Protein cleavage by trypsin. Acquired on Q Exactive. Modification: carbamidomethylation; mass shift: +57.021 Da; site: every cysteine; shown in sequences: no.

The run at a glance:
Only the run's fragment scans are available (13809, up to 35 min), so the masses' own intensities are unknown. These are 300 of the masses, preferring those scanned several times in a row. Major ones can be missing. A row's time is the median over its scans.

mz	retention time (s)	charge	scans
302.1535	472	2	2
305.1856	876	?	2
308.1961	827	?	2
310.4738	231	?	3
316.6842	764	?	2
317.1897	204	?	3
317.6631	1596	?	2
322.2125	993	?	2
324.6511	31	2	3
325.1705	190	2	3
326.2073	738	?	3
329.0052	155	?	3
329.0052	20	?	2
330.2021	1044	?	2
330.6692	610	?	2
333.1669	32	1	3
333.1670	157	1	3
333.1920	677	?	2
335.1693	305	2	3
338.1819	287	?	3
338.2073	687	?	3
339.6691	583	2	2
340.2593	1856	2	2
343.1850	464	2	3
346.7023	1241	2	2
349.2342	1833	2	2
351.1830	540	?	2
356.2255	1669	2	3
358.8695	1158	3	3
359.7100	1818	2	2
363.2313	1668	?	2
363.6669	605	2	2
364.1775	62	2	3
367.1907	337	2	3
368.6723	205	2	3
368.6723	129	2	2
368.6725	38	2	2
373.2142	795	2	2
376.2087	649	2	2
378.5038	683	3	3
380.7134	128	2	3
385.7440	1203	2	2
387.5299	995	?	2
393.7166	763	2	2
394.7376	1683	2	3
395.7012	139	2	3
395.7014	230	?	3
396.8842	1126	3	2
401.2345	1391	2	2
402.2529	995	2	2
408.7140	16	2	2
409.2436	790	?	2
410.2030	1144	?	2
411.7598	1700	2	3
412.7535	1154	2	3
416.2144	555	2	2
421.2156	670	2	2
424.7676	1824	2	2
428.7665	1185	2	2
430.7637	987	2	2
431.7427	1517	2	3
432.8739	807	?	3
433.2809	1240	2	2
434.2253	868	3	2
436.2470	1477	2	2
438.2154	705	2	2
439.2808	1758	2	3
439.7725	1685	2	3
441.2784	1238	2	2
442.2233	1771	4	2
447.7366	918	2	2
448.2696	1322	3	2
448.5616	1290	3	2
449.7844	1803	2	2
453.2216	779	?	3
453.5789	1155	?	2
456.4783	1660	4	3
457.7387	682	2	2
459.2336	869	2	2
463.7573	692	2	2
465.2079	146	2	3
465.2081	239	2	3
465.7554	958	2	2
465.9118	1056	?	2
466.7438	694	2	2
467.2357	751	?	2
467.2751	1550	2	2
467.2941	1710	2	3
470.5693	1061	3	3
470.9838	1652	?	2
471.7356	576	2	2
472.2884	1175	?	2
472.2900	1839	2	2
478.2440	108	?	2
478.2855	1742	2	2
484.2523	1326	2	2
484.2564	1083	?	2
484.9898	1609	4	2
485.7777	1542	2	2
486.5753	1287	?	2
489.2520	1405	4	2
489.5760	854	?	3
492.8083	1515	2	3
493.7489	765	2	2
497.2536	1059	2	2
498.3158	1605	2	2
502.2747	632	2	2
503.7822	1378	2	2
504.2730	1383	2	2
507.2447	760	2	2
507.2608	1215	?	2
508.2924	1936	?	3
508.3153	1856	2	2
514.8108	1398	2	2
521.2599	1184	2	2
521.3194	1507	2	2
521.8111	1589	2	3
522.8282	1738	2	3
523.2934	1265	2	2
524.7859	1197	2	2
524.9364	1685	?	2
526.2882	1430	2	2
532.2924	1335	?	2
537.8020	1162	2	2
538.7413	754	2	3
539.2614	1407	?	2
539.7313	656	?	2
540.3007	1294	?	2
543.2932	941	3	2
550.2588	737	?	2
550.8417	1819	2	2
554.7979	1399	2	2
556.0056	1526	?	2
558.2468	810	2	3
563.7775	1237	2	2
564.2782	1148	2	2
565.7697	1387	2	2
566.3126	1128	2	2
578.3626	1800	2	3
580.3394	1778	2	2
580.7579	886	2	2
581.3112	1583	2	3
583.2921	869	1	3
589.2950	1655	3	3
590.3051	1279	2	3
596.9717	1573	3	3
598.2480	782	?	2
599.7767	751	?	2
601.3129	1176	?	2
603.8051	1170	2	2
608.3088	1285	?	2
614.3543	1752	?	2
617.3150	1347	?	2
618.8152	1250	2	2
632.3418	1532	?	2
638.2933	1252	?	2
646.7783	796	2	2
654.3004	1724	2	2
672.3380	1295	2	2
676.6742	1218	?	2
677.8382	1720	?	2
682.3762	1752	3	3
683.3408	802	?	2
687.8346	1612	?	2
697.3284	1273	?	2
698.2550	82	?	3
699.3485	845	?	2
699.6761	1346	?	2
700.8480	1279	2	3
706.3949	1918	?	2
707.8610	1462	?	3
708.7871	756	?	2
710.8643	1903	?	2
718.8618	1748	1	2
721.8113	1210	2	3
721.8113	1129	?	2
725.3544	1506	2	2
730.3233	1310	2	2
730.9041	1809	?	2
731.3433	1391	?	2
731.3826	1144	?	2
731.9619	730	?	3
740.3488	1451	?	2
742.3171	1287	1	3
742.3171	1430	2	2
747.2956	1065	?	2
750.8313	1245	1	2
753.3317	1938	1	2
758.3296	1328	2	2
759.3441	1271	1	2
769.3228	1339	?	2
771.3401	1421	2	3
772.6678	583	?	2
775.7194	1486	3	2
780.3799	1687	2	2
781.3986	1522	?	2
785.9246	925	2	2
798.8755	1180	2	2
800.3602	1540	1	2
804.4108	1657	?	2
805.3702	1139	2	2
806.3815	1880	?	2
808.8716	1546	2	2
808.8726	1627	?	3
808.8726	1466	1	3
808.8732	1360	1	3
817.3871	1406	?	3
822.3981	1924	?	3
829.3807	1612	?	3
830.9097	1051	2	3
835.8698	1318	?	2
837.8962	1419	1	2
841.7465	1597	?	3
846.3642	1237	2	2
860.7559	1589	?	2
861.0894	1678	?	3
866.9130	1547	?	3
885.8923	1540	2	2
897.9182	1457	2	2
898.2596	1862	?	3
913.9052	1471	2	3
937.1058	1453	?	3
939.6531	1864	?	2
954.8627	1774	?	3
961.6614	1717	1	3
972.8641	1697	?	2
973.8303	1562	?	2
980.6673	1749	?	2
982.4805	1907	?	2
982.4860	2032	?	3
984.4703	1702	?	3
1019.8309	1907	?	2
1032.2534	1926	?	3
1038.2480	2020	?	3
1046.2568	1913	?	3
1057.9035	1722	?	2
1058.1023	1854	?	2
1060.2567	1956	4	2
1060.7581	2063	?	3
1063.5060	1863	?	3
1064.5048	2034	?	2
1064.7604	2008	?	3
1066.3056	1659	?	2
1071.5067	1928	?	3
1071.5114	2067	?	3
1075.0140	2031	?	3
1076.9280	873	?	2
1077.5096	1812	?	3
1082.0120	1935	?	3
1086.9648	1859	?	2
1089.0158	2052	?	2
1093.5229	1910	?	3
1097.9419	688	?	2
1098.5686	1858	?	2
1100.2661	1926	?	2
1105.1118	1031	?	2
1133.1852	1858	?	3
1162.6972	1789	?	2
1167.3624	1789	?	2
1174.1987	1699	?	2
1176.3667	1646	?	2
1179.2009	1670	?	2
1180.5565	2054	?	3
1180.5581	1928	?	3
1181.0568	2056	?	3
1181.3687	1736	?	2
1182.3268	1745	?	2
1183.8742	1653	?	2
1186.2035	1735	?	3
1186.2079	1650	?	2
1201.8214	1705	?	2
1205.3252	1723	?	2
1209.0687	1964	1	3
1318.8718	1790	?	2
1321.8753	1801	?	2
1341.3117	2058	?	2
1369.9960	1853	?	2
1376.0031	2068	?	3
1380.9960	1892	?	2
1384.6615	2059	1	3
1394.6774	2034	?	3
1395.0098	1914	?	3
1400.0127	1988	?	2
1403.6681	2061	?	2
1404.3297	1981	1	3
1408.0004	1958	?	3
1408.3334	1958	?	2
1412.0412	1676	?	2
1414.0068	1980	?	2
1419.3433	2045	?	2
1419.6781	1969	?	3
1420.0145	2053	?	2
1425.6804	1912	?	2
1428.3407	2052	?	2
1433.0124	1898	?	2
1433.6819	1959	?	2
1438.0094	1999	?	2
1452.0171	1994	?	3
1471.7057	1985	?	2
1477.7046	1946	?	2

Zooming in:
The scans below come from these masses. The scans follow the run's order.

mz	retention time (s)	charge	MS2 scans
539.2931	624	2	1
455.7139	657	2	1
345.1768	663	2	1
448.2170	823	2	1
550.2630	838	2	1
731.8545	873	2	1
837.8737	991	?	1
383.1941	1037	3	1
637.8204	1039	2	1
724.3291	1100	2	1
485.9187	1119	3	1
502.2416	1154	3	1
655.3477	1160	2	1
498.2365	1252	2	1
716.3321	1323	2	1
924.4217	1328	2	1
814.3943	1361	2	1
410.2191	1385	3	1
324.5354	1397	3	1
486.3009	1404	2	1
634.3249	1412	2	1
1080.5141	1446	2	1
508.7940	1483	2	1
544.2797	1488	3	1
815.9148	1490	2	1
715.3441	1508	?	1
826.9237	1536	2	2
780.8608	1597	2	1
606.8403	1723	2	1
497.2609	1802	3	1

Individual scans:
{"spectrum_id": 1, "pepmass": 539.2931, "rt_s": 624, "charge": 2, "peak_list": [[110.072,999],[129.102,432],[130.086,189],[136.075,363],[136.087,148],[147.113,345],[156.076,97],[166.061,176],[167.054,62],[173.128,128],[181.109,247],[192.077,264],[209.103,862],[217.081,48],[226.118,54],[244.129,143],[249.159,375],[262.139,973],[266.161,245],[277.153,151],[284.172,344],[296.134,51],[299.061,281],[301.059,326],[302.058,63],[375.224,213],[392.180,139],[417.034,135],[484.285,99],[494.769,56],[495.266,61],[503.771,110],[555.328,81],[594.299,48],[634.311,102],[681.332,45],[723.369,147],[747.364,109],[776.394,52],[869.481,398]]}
Peptide: AHSNLASIHK (prob. 99%)
Fragment annotation: 110.072 [Imm-H], 129.102 [y1-H2O], 130.086 [y1-NH3], 147.113 [y1], 181.109 [a2], 209.103 [b2], 262.139 [b5^2], 266.161 [y2-H2O], 284.172 [y2], 296.134 [b3], 484.285 [y4], 494.769 [y9-H2O^2], 495.266 [y9-NH3^2], 503.771 [y9^2], 555.328 [y5], 594.299 [b6], 681.332 [b7], 776.394 [b8-H2O], 869.481 [y8]

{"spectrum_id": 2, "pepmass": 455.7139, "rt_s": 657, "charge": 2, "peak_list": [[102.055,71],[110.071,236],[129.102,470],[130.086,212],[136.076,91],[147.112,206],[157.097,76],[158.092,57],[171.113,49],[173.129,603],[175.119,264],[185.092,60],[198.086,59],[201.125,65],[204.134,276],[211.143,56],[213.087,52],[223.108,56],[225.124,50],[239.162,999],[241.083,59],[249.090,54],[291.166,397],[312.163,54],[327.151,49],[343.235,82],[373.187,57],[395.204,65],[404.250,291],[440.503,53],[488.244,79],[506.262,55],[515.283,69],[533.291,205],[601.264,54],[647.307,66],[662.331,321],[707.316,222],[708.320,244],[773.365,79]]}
Peptide: M(+15.99)TEELSGK (prob. 99%)
Fragment annotation: 102.055 [Imm-E], 129.102 [y1-H2O], 130.086 [y1-NH3], 147.112 [y1], 185.092 [b2-CH4SO], 204.134 [y2], 249.090 [b2], 291.166 [y3], 373.187 [y7-H2O^2], 404.250 [y4], 515.283 [y5-H2O], 533.291 [y5], 662.331 [y6]

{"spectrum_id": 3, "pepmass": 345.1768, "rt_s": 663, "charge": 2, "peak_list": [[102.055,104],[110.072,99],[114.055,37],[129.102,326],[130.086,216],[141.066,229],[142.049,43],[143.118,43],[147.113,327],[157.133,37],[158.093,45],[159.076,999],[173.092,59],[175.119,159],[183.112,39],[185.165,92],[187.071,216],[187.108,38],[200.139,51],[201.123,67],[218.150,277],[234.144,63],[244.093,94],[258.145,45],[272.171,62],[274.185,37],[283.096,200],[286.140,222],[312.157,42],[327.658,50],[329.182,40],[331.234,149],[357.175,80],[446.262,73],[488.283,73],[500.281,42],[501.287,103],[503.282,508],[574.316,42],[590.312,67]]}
Peptide: DAGDLAK (prob. 98%)
Fragment annotation: 129.102 [y1-H2O], 130.086 [y1-NH3], 147.113 [y1], 159.076 [a2], 187.071 [b2], 200.139 [y2-H2O], 201.123 [y2-NH3], 218.150 [y2], 244.093 [b3], 286.140 [internal GDL], 331.234 [y3], 357.175 [internal AGDL], 446.262 [y4], 503.282 [y5], 574.316 [y6]

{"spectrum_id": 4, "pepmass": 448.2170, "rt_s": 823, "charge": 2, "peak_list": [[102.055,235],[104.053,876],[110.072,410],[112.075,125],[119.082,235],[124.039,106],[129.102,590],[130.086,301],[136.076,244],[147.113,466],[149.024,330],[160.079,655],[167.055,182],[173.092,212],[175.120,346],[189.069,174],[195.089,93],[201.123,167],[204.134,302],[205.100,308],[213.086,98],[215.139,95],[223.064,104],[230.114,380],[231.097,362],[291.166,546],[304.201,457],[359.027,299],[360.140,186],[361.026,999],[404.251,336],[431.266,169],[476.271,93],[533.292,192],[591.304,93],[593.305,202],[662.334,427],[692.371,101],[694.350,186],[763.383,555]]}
Peptide: MTEELSGK as its M+1 isotope (prob. 99%)
Fragment annotation: 102.055 [Imm-E], 104.053 [Imm-M], 129.102 [y1-H2O], 130.086 [y1-NH3], 147.113 [y1], 204.134 [y2], 205.100 [a2], 291.166 [y3], 360.140 [internal TEE], 404.251 [y4], 533.292 [y5], 662.334 [y6], 763.383 [y7]

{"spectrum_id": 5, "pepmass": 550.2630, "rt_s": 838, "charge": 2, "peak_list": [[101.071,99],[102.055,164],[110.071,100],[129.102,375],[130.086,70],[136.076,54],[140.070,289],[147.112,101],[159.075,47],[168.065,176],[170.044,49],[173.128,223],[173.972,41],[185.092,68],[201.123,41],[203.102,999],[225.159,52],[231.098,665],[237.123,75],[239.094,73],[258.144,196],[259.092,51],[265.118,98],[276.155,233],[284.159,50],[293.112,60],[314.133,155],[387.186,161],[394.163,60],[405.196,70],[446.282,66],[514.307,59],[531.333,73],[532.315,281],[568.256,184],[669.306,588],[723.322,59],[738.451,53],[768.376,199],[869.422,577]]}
Peptide: TETVTYEEK (prob. 99%)
Fragment annotation: 102.055 [Imm-E], 129.102 [y1-H2O], 130.086 [y1-NH3], 136.076 [Imm-Y], 147.112 [y1], 173.128 [internal TV-CO], 201.123 [internal TV], 203.102 [a2], 231.098 [b2], 237.123 [internal TY-CO], 258.144 [y2-H2O], 259.092 [internal EE], 265.118 [internal TY], 276.155 [y2], 293.112 [internal YE], 314.133 [b3-H2O], 387.186 [y3-H2O], 405.196 [y3], 568.256 [y4], 669.306 [y5], 768.376 [y6], 869.422 [y7]

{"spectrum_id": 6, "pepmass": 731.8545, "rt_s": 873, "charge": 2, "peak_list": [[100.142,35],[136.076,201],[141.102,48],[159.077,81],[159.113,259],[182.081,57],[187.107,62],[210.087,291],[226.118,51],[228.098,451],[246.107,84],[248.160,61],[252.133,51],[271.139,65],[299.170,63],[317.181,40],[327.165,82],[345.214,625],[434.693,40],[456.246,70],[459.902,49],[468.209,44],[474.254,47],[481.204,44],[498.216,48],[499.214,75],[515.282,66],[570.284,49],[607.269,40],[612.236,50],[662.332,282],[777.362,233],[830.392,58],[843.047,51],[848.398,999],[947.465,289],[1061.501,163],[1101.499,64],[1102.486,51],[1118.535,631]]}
Peptide: ASSVGNVADSTEPTK (prob. 99%)
Fragment annotation: 159.077 [b2], 159.113 [internal SV-CO], 187.107 [internal SV], 228.098 [b3-H2O], 246.107 [b3], 248.160 [y2], 271.139 [internal VGN], 327.165 [b4-H2O], 345.214 [y3], 456.246 [y4-H2O], 474.254 [y4], 499.214 [b6-NH3], 662.332 [y6], 777.362 [y7], 830.392 [y8-H2O], 848.398 [y8], 947.465 [y9], 1061.501 [y10], 1101.499 [y11-NH3], 1118.535 [y11]

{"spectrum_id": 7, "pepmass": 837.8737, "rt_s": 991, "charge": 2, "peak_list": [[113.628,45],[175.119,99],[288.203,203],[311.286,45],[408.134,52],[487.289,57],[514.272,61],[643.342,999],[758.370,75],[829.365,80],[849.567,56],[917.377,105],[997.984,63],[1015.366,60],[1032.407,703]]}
Peptide: RQEEVCDDPEELR (prob. 90%)
Fragment annotation: 175.119 [y1], 288.203 [y2], 643.342 [y5], 758.370 [y6], 829.365 [precursor-NH3^2], 917.377 [b7], 1032.407 [b8]

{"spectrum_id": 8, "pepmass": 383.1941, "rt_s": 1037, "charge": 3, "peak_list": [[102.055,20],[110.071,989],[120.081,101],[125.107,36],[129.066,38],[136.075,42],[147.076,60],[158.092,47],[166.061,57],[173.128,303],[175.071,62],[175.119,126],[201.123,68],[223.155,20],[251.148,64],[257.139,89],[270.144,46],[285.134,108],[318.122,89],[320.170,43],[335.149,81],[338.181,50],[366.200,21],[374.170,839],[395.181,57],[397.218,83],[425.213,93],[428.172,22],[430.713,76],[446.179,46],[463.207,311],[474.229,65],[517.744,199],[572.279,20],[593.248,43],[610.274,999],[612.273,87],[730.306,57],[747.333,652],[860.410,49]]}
Peptide: LSSIHFQCR (prob. 99%)
Fragment annotation: 110.071 [Imm-H], 120.081 [Imm-F], 147.076 [internal SS-CO], 158.092 [y1-NH3], 173.128 [a2], 175.071 [internal SS], 175.119 [y1], 201.123 [b2], 223.155 [internal IH-CO], 251.148 [internal IH], 257.139 [internal HF-CO], 270.144 [b3-H2O], 285.134 [internal HF], 318.122 [y2-NH3], 320.170 [internal SIH-H2O], 335.149 [y2], 338.181 [internal SIH], 374.170 [y5^2], 425.213 [internal SSIH], 430.713 [y6^2], 446.179 [y3-NH3], 463.207 [y3], 474.229 [y7^2], 517.744 [y8^2], 593.248 [y4-NH3], 610.274 [y4], 730.306 [y5-NH3], 747.333 [y5], 860.410 [y6]

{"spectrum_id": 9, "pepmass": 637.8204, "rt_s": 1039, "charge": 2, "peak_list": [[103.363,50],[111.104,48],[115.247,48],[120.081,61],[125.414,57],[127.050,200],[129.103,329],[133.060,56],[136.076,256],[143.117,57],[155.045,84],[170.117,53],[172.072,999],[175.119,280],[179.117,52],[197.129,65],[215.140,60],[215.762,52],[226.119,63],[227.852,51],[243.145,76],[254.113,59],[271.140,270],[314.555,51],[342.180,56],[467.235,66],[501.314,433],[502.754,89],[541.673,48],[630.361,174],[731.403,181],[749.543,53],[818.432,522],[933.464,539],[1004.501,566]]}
Peptide: GNVADSTEPTKR (prob. 99%)
Fragment annotation: 155.045 [b2-NH3], 172.072 [b2], 175.119 [y1], 243.145 [a3], 254.113 [b3-NH3], 271.140 [b3], 342.180 [b4], 467.235 [y8^2], 501.314 [y4], 502.754 [y9^2], 630.361 [y5], 731.403 [y6], 818.432 [y7], 933.464 [y8], 1004.501 [y9]

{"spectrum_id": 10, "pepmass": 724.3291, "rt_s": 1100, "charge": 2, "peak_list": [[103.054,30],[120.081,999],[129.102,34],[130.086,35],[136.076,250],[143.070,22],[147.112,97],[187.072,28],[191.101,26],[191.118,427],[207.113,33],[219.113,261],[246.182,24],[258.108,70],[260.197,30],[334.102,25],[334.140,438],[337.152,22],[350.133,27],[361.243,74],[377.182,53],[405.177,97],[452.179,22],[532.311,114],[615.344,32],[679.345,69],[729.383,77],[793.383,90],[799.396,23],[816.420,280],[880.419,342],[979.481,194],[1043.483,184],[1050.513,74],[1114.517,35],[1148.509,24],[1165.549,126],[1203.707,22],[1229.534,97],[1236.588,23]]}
Peptide: FADAYSNM(+15.99)GNTLK (prob. 99%)
Fragment annotation: 120.081 [Imm-F], 129.102 [y1-H2O], 130.086 [y1-NH3], 136.076 [Imm-Y], 147.112 [y1], 187.072 [internal AD], 191.118 [a2], 219.113 [b2], 258.108 [internal ADA], 260.197 [y2], 334.140 [b3], 350.133 [internal DAY], 361.243 [y3], 377.182 [a4], 405.177 [b4], 532.311 [y5], 615.344 [y6-CH4SO], 679.345 [y6], 729.383 [y7-CH4SO], 793.383 [y7], 816.420 [y8-CH4SO], 880.419 [y8], 979.481 [y9-CH4SO], 1043.483 [y9], 1114.517 [y10], 1165.549 [y11-CH4SO], 1229.534 [y11], 1236.588 [y12-CH4SO]

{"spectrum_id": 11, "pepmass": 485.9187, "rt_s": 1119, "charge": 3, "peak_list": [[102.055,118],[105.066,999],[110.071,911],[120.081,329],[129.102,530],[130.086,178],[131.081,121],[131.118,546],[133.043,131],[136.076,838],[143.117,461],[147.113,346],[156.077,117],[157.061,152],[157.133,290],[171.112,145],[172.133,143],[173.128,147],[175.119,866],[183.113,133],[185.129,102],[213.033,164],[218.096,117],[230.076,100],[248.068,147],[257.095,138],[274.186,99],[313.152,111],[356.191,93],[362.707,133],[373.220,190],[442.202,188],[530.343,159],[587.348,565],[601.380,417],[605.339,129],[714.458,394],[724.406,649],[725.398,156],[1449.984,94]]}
Peptide: none found

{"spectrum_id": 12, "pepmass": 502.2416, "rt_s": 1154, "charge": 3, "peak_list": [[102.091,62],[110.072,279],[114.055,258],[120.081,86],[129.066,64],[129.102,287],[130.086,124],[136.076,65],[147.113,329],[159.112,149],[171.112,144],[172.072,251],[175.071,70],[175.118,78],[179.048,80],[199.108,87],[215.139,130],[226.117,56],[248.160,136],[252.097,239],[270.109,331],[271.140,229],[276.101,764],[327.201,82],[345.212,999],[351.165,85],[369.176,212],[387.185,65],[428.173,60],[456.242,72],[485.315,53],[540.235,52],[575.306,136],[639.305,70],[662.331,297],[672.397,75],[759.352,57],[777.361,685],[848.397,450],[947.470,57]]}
Compared with scan 6, this peptide measures about 42.01 Da heavier. The peaks in common include that scan's y2, y3, y6, y7, y8 and y9.
Peptide: (+42.01)-ASSVGNVADSTEPTK (prob. 99%)
Fragment annotation: 114.055 [b1], 129.102 [y1-H2O], 130.086 [y1-NH3], 147.113 [y1], 171.112 [internal VA], 172.072 [internal GN], 175.071 [internal SS], 199.108 [internal PT], 248.160 [y2], 270.109 [b3-H2O], 271.140 [internal VGN], 327.201 [y3-H2O], 345.212 [y3], 369.176 [b4-H2O], 387.185 [b4], 456.242 [y4-H2O], 540.235 [b6-H2O], 575.306 [y5], 639.305 [b7-H2O], 662.331 [y6], 759.352 [y7-H2O], 777.361 [y7], 848.397 [y8], 947.470 [y9]

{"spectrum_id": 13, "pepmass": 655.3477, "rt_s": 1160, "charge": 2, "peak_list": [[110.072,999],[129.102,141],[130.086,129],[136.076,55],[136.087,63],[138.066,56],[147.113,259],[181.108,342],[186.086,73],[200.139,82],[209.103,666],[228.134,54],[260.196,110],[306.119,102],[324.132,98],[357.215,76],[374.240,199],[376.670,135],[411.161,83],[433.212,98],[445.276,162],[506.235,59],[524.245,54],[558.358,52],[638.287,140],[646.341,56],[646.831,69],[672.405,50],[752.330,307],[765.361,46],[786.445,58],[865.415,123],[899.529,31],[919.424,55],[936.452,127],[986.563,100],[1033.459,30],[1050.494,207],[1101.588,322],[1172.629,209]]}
Peptide: HADSLNNLANIK (prob. 99%)
Fragment annotation: 110.072 [Imm-H], 129.102 [y1-H2O], 130.086 [y1-NH3], 147.113 [y1], 181.108 [a2], 186.086 [internal AN], 200.139 [internal LN-CO], 209.103 [b2], 228.134 [internal LN], 260.196 [y2], 306.119 [b3-H2O], 324.132 [b3], 357.215 [y3-NH3], 374.240 [y3], 376.670 [b7^2], 411.161 [b4], 433.212 [b8^2], 445.276 [y4], 506.235 [b5-H2O], 524.245 [b5], 558.358 [y5], 638.287 [b6], 646.341 [precursor-H2O^2], 646.831 [precursor-NH3^2], 672.405 [y6], 752.330 [b7], 786.445 [y7], 865.415 [b8], 899.529 [y8], 919.424 [b9-NH3], 936.452 [b9], 986.563 [y9], 1033.459 [b10-NH3], 1050.494 [b10], 1101.588 [y10], 1172.629 [y11]

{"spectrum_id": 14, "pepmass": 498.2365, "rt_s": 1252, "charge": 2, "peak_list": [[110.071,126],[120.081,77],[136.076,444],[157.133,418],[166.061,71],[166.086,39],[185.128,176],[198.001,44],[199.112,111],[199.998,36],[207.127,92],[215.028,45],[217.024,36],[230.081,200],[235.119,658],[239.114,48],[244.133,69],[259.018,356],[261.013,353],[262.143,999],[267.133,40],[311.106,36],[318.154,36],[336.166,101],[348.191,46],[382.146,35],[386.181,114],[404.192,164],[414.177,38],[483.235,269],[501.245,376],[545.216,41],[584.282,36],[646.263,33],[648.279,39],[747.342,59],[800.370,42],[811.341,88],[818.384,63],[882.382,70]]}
Peptide: LAYM(+15.99)PHTF (prob. 99%)
Fragment annotation: 110.071 [Imm-H], 120.081 [Imm-F], 136.076 [Imm-Y], 157.133 [a2], 166.086 [y1], 185.128 [b2], 235.119 [internal PH], 239.114 [internal HT], 267.133 [y2], 311.106 [internal YM(+15.99)], 318.154 [internal PHT-H2O], 336.166 [internal PHT], 348.191 [b3], 386.181 [y3-H2O], 404.192 [y3], 483.235 [y4-H2O], 501.245 [y4], 545.216 [internal YM(+15.99)PH], 584.282 [y5-CH4SO], 648.279 [y5], 747.342 [y6-CH4SO], 811.341 [y6], 818.384 [y7-CH4SO], 882.382 [y7]

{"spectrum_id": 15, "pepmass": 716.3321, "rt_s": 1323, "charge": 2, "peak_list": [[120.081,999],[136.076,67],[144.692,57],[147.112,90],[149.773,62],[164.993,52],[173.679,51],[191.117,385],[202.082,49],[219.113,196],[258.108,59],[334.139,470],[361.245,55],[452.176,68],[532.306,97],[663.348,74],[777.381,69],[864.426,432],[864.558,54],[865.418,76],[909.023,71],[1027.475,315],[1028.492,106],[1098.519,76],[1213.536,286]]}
Against scan 10, this peptide measures about 15.99 Da lighter. The peaks in common include that scan's b2, b3, y1, y3 and y5. Shifted by that mass: that scan's y6 to 663.348, y7 to 777.381, y8 to 864.426, y9 to 1027.475, y10 to 1098.519.
Peptide: FADAYSNMGNTLK (prob. 99%)
Fragment annotation: 120.081 [Imm-F], 136.076 [Imm-Y], 147.112 [y1], 191.117 [a2], 202.082 [internal SN], 219.113 [b2], 258.108 [internal ADA], 334.139 [b3], 361.245 [y3], 532.306 [y5], 663.348 [y6], 777.381 [y7], 864.426 [y8], 1027.475 [y9], 1098.519 [y10], 1213.536 [y11]

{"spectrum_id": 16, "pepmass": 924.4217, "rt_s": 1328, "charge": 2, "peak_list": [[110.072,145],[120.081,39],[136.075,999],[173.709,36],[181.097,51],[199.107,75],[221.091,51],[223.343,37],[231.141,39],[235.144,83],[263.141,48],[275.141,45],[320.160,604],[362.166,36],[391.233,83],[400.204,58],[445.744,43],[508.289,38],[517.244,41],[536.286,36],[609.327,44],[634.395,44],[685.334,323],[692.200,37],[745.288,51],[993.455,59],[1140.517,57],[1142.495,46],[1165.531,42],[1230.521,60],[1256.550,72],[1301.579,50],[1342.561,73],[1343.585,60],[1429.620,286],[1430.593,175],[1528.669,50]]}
Peptide: VGYVSSDFGNHPTSHLM (prob. 99%)
Fragment annotation: 110.072 [Imm-H], 120.081 [Imm-F], 136.075 [Imm-Y], 181.097 [internal PT-H2O], 199.107 [internal PT], 221.091 [internal GY], 263.141 [y2], 320.160 [b3], 400.204 [y3], 685.334 [y6], 993.455 [y9], 1140.517 [y10], 1342.561 [y12], 1343.585 [b13-H2O], 1429.620 [y13], 1528.669 [y14]

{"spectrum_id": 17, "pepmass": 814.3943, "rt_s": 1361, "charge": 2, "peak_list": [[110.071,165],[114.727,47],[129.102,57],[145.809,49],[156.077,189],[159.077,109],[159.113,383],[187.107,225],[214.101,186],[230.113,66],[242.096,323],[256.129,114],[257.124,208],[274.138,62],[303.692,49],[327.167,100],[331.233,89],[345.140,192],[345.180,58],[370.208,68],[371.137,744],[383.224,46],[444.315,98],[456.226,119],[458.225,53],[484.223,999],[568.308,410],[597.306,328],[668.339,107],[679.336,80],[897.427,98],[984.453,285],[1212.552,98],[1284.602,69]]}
Peptide: SVSAADLSEAEPTLTH (prob. 99%)
Fragment annotation: 110.071 [Imm-H], 156.077 [y1], 159.077 [internal SA], 159.113 [a2], 187.107 [b2], 230.113 [internal SAA], 256.129 [b3-H2O], 257.124 [y2], 274.138 [b3], 327.167 [b4-H2O], 345.140 [internal SAAD], 345.180 [b4], 370.208 [y3], 568.308 [y5], 679.336 [y6-H2O], 897.427 [y8], 984.453 [y9]

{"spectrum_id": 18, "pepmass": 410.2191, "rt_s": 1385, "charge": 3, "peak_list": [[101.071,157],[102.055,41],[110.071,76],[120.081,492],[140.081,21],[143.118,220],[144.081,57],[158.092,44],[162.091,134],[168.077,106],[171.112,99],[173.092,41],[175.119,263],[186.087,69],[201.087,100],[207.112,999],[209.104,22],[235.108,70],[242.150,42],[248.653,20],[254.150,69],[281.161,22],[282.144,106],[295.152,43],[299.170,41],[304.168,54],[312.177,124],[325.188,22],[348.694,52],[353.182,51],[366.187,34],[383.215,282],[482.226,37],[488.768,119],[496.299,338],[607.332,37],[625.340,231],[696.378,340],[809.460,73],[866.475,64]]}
Peptide: SFQGLAELAHR (prob. 99%)
Fragment annotation: 101.071 [Imm-Q], 102.055 [Imm-E], 110.071 [Imm-H], 120.081 [Imm-F], 143.118 [internal GL-CO], 158.092 [y1-NH3], 171.112 [internal GL], 173.092 [internal AE-CO], 175.119 [y1], 186.087 [internal QG], 201.087 [internal AE], 207.112 [a2], 209.104 [internal AH], 235.108 [b2], 242.150 [internal GLA], 248.653 [y4^2], 295.152 [y2-NH3], 299.170 [internal QGL], 304.168 [y5-H2O^2], 312.177 [y2], 348.694 [y6^2], 366.187 [y3-NH3], 383.215 [y3], 488.768 [y9-H2O^2], 496.299 [y4], 607.332 [y5-H2O], 625.340 [y5], 696.378 [y6], 809.460 [y7], 866.475 [y8]

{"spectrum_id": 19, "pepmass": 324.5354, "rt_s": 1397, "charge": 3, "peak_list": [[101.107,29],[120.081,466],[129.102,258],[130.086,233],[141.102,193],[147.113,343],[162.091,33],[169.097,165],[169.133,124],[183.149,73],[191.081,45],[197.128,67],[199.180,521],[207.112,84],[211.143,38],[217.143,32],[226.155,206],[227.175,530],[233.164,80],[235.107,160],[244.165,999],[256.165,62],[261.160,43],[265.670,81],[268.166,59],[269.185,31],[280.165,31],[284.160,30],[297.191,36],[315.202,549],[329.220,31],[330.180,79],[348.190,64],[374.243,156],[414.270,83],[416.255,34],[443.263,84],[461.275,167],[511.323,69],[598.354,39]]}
Peptide: IIFSPVAPK (prob. 99%)
Fragment annotation: 101.107 [Imm-K], 120.081 [Imm-F], 129.102 [y1-H2O], 130.086 [y1-NH3], 141.102 [internal AP-CO], 147.113 [y1], 169.097 [internal AP], 169.133 [internal PV-CO], 197.128 [internal PV], 199.180 [a2], 207.112 [internal FS-CO], 226.155 [y2-H2O], 227.175 [b2], 233.164 [internal IF-CO], 235.107 [internal FS], 244.165 [y2], 256.165 [y5^2], 261.160 [internal IF], 268.166 [internal PVA], 284.160 [internal SPV], 297.191 [y3-H2O], 315.202 [y3], 330.180 [internal IFS-H2O], 348.190 [internal IFS], 374.243 [b3], 414.270 [y4], 443.263 [b4-H2O], 461.275 [b4], 511.323 [y5], 598.354 [y6]

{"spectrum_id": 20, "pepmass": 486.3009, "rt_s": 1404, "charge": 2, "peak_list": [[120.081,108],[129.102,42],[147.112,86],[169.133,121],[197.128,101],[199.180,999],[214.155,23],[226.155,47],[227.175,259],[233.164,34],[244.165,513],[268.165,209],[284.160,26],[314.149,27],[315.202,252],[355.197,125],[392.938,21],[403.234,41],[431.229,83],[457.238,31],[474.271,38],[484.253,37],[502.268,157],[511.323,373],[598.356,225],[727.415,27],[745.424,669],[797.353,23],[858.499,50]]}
The same neutral mass as scan 19, at another charge and at about the same time. The peaks in common include that scan's b2, y1, y2, y3, y5 and y6.
Peptide: IIFSPVAPK (prob. 99%)
Fragment annotation: 120.081 [Imm-F], 129.102 [y1-H2O], 147.112 [y1], 169.133 [internal PV-CO], 197.128 [internal PV], 199.180 [a2], 226.155 [y2-H2O], 227.175 [b2], 244.165 [y2], 268.165 [internal PVA], 284.160 [internal SPV], 315.202 [y3], 355.197 [internal SPVA], 431.229 [internal FSPV], 511.323 [y5], 598.356 [y6], 727.415 [y7-H2O], 745.424 [y7]

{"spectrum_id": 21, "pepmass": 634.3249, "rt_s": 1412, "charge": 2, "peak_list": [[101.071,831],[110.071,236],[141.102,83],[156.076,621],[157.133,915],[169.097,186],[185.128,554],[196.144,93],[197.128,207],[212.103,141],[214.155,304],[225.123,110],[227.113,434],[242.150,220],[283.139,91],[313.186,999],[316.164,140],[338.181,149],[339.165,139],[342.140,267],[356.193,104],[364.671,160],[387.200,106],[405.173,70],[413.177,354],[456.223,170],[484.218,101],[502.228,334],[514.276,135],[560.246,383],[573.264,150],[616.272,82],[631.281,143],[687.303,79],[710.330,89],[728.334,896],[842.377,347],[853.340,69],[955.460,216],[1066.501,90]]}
Peptide: AIQINPAFADAH (prob. 99%)
Fragment annotation: 101.071 [Imm-Q], 110.071 [Imm-H], 141.102 [internal PA-CO], 156.076 [y1], 157.133 [a2], 169.097 [internal PA], 185.128 [b2], 212.103 [internal NP], 214.155 [internal IQ-CO], 227.113 [y2], 242.150 [internal IQ], 283.139 [internal NPA], 313.186 [b3], 316.164 [internal PAF], 342.140 [y3], 356.193 [internal QIN], 364.671 [y7^2], 387.200 [internal PAFA], 405.173 [internal AFAD], 413.177 [y4], 502.228 [internal PAFAD], 560.246 [y5], 573.264 [internal PAFADA], 631.281 [y6], 710.330 [y7-H2O], 728.334 [y7], 842.377 [y8], 955.460 [y9], 1066.501 [y10-NH3]

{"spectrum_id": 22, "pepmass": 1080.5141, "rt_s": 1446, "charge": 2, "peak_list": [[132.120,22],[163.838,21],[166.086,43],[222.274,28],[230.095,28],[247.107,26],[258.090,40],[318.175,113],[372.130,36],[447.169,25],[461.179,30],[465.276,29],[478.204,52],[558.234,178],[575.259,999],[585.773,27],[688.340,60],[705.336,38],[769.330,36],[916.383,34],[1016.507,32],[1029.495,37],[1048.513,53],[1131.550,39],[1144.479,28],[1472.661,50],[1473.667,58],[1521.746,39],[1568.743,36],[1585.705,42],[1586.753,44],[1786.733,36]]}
Peptide: VM(+15.99)AEANHFIDLSQIPCNGK (prob. 99%)
Fragment annotation: 230.095 [internal PC-CO], 247.107 [b2], 258.090 [internal PC], 318.175 [y3], 372.130 [internal PCN], 461.179 [y4-NH3], 478.204 [y4], 558.234 [y5-NH3], 575.259 [y5], 688.340 [y6], 769.330 [b7], 916.383 [b8], 1016.507 [y9], 1029.495 [b9], 1048.513 [precursor-CH4SO^2], 1131.550 [y10], 1144.479 [b10], 1472.661 [b13], 1473.667 [b13+i], 1568.743 [b14-NH3]

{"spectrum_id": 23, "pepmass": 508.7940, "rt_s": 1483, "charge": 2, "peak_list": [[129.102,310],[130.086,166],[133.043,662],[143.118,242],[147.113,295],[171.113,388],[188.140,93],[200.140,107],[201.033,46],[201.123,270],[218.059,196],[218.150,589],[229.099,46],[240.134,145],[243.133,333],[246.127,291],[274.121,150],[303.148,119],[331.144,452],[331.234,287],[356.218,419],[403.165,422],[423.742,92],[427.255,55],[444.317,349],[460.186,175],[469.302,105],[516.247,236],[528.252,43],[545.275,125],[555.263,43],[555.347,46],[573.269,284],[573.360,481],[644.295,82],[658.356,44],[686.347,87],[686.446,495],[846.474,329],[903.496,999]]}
Peptide: LGCLELIAK (prob. 99%)
Fragment annotation: 129.102 [y1-H2O], 130.086 [y1-NH3], 133.043 [Imm-C(cam)], 143.118 [a2], 147.113 [y1], 171.113 [b2], 200.140 [y2-H2O], 201.123 [y2-NH3], 218.059 [internal GC], 218.150 [y2], 243.133 [internal LE], 246.127 [internal CL-CO], 274.121 [internal CL], 303.148 [a3], 331.144 [b3], 331.234 [y3], 356.218 [internal LEL], 403.165 [internal CLE], 423.742 [y7^2], 427.255 [internal ELIA], 444.317 [y4], 460.186 [internal GCLE], 469.302 [internal LELI], 516.247 [internal CLEL], 545.275 [a5], 555.263 [b5-H2O], 555.347 [y5-H2O], 573.269 [b5], 573.360 [y5], 658.356 [a6], 686.347 [b6], 686.446 [y6], 846.474 [y7], 903.496 [y8]

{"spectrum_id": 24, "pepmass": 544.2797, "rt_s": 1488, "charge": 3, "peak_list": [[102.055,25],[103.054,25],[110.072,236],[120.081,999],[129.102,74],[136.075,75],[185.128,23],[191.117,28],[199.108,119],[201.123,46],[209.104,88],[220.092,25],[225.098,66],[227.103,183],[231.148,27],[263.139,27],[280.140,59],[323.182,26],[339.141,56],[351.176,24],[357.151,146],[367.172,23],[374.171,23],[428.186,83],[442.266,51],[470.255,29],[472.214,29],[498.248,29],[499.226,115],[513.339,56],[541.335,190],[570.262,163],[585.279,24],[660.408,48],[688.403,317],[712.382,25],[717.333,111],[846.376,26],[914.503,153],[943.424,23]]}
Peptide: KALEVFPEFAAAHSN (prob. 99%)
Fragment annotation: 102.055 [Imm-E], 110.072 [Imm-H], 120.081 [Imm-F], 185.128 [internal AL], 199.108 [internal PE-CO], 209.104 [internal AH], 220.092 [y2], 225.098 [internal HS], 227.103 [internal PE], 280.140 [internal AAH], 339.141 [y3-H2O], 351.176 [internal AAAH], 357.151 [y3], 367.172 [internal AAHS], 374.171 [internal FPE], 428.186 [y4], 442.266 [b4], 472.214 [y9^2], 499.226 [y5], 513.339 [a5], 541.335 [b5], 570.262 [y6], 660.408 [a6], 688.403 [b6], 717.333 [y7], 846.376 [y8], 914.503 [b8], 943.424 [y9]

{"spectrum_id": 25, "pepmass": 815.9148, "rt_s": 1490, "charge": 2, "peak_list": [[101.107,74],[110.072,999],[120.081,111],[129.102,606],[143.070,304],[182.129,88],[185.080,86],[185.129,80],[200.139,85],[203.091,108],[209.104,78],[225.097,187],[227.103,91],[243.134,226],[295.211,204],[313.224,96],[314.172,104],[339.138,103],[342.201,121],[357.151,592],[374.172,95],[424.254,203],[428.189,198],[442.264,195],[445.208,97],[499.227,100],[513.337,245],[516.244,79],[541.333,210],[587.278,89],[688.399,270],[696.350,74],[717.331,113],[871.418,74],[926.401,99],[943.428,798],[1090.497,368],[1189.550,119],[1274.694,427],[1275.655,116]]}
The same neutral mass as scan 24, in a different charge state and at about the same time. Shared peaks include scan 24's b4, b5, b6, y3, y4, y5, y7 and y9.
Peptide: KALEVFPEFAAAHSN (prob. 99%)
Fragment annotation: 101.107 [a1], 110.072 [Imm-H], 120.081 [Imm-F], 182.129 [b2-H2O], 185.129 [internal AL], 200.139 [b2], 209.104 [internal AH], 225.097 [internal HS], 227.103 [internal PE], 243.134 [internal LE], 295.211 [b3-H2O], 313.224 [b3], 314.172 [internal ALE], 339.138 [y3-H2O], 342.201 [internal LEV], 357.151 [y3], 374.172 [internal FPE], 424.254 [b4-H2O], 428.189 [y4], 442.264 [b4], 445.208 [internal PEFA], 499.227 [y5], 513.337 [a5], 516.244 [internal PEFAA], 541.333 [b5], 587.278 [internal PEFAAA], 688.399 [b6], 717.331 [y7], 926.401 [y9-NH3], 943.428 [y9], 1090.497 [y10], 1189.550 [y11], 1274.694 [b12]

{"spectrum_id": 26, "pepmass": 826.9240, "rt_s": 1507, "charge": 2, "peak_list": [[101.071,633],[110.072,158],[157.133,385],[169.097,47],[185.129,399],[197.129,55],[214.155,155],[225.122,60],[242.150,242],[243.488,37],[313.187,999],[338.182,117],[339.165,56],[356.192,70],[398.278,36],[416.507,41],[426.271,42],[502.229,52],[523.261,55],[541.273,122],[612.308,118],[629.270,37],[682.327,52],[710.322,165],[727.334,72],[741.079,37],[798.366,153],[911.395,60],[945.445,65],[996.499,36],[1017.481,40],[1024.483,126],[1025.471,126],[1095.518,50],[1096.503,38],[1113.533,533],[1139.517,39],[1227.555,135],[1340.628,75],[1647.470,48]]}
Against scan 21, the neutral mass is about 385.20 Da heavier. Shared peaks include that scan's b2 and b3. Shifted by that mass: scan 21's y1 to 541.273 (y5 here), y2 to 612.308 (y6 here), y3 to 727.334 (y7 here), y4 to 798.366 (y8 here), y5 to 945.445 (y9 here).
Peptide: AIQINPAFADAHSNLA (prob. 99%)
Fragment annotation: 101.071 [Imm-Q], 110.072 [Imm-H], 157.133 [a2], 169.097 [internal PA], 185.129 [b2], 214.155 [internal IQ-CO], 242.150 [internal IQ], 313.187 [b3], 356.192 [internal QIN], 398.278 [a4], 426.271 [b4], 502.229 [internal PAFAD], 523.261 [y5-H2O], 541.273 [y5], 612.308 [y6], 727.334 [y7], 798.366 [y8], 945.445 [y9], 1095.518 [y11-H2O], 1096.503 [y11-NH3], 1113.533 [y11]

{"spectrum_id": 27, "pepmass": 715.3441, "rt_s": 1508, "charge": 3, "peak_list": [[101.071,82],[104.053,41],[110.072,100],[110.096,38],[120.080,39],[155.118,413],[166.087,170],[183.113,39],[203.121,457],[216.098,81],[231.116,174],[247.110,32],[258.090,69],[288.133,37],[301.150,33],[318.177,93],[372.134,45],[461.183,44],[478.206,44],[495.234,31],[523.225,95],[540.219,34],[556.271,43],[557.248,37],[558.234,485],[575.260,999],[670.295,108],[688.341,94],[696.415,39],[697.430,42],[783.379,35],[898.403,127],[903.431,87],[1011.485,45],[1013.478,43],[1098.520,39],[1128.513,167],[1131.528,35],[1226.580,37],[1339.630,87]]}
Against scan 22, this peptide measures about 16.00 Da lighter. Shared peaks include scan 22's y3, y4, y5, y6 and y10. Moved by the same mass: that scan's b9 to 1013.478.
Peptide: VMAEANHFIDLSQIPCNGK (prob. 90%)
Fragment annotation: 101.071 [Imm-Q], 104.053 [Imm-M], 110.072 [Imm-H], 120.080 [Imm-F], 203.121 [a2], 216.098 [internal SQ], 231.116 [b2], 258.090 [internal PC], 288.133 [y5^2], 301.150 [y3-NH3], 318.177 [y3], 372.134 [internal PCN], 461.183 [y4-NH3], 478.206 [y4], 558.234 [y5-NH3], 575.260 [y5], 688.341 [y6], 903.431 [y8], 1013.478 [b9], 1128.513 [b10], 1131.528 [y10]

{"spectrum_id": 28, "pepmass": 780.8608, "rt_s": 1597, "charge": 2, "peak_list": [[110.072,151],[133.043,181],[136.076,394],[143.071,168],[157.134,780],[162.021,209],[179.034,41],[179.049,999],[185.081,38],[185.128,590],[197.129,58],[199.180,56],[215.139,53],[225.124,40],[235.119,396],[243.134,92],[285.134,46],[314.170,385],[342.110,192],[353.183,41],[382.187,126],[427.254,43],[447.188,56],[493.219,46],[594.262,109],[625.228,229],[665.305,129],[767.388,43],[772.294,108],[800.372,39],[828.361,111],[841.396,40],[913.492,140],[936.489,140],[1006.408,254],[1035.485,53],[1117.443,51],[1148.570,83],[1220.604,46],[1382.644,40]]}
Peptide: AIELQPHFPDAYC (prob. 99%)
Fragment annotation: 110.072 [Imm-H], 133.043 [Imm-C(cam)], 136.076 [Imm-Y], 157.134 [a2], 179.049 [y1], 185.128 [b2], 215.139 [internal IE-CO], 225.124 [internal IE-H2O], 235.119 [internal PH], 243.134 [internal IE], 285.134 [internal HF], 314.170 [b3], 342.110 [y2], 382.187 [internal PHF], 427.254 [b4], 447.188 [internal PDAY], 594.262 [internal PHFPD], 625.228 [y5], 665.305 [internal PHFPDA], 772.294 [y6], 936.489 [b8], 1006.408 [y8], 1117.443 [y9-NH3], 1148.570 [b10]

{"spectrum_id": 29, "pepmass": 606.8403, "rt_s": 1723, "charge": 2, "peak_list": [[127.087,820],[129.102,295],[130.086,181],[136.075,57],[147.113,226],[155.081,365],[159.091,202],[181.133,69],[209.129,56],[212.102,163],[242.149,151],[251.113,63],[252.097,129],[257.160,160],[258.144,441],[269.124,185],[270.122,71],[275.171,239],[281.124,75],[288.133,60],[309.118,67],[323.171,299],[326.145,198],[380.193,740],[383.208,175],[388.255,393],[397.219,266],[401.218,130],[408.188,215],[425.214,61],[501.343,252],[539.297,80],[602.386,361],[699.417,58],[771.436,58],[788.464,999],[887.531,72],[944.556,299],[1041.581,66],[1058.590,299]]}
Peptide: GPNGVWTLLQK (prob. 99%)
Fragment annotation: 127.087 [a2], 129.102 [y1-H2O], 130.086 [y1-NH3], 147.113 [y1], 155.081 [b2], 159.091 [Imm-W], 212.102 [internal PN], 242.149 [internal LQ], 251.113 [b3-H2O], 252.097 [b3-NH3], 257.160 [y2-H2O], 258.144 [y2-NH3], 269.124 [b3], 270.122 [internal WT-H2O], 275.171 [y2], 288.133 [internal WT], 309.118 [b4-NH3], 326.145 [b4], 383.208 [internal WTL-H2O], 388.255 [y3], 397.219 [a5], 401.218 [internal WTL], 408.188 [b5-NH3], 425.214 [b5], 501.343 [y4], 602.386 [y5], 771.436 [y6-NH3], 788.464 [y6], 887.531 [y7], 944.556 [y8], 1058.590 [y9]

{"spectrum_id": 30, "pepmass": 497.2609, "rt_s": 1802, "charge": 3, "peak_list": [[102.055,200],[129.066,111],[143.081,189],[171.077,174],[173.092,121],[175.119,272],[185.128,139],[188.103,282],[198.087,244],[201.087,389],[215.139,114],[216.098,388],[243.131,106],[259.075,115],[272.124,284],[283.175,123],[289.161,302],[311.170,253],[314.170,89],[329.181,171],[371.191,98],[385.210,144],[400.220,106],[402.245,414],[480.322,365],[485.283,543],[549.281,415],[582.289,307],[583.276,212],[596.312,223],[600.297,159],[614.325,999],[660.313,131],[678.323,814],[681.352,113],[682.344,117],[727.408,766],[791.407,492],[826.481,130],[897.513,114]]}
Peptide: NTIAEAVIEM(+15.99)INR (prob. 99%)
Fragment annotation: 102.055 [Imm-E], 173.092 [internal AE-CO], 175.119 [y1], 185.128 [internal IA], 188.103 [a2], 198.087 [b2-H2O], 201.087 [internal AE], 215.139 [internal TI], 216.098 [b2], 243.131 [internal IE], 272.124 [internal AEA], 289.161 [y2], 311.170 [b3-H2O], 314.170 [internal IAE], 329.181 [b3], 371.191 [internal AEAV], 385.210 [internal IAEA], 400.220 [b4], 402.245 [y3], 485.283 [y4-CH4SO], 549.281 [y4], 582.289 [b6-H2O], 583.276 [b6-NH3], 600.297 [b6], 614.325 [y5-CH4SO], 660.313 [y5-H2O], 678.323 [y5], 681.352 [b7-H2O], 682.344 [b7-NH3], 727.408 [y6-CH4SO], 791.407 [y6], 826.481 [y7-CH4SO], 897.513 [y8-CH4SO]

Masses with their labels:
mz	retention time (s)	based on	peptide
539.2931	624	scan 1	AHSNLASIHK
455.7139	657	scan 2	M(+15.99)TEELSGK
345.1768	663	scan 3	DAGDLAK
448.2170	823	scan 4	MTEELSGK as its M+1 isotope
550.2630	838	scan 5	TETVTYEEK
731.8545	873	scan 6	ASSVGNVADSTEPTK
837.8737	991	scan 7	RQEEVCDDPEELR
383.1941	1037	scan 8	LSSIHFQCR
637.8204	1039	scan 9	GNVADSTEPTKR
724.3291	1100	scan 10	FADAYSNM(+15.99)GNTLK
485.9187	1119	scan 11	no label
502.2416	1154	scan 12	(+42.01)-ASSVGNVADSTEPTK
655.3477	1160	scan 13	HADSLNNLANIK
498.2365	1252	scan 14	LAYM(+15.99)PHTF
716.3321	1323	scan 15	FADAYSNMGNTLK
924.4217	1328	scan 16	VGYVSSDFGNHPTSHLM
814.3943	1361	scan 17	SVSAADLSEAEPTLTH
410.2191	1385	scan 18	SFQGLAELAHR
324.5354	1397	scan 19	IIFSPVAPK
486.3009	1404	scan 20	IIFSPVAPK
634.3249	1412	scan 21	AIQINPAFADAH
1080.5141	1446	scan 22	VM(+15.99)AEANHFIDLSQIPCNGK
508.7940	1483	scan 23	LGCLELIAK
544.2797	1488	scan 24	KALEVFPEFAAAHSN
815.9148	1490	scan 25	KALEVFPEFAAAHSN
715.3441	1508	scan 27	VMAEANHFIDLSQIPCNGK
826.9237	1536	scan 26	AIQINPAFADAHSNLA
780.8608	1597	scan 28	AIELQPHFPDAYC
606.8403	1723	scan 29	GPNGVWTLLQK
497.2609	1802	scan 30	NTIAEAVIEM(+15.99)INR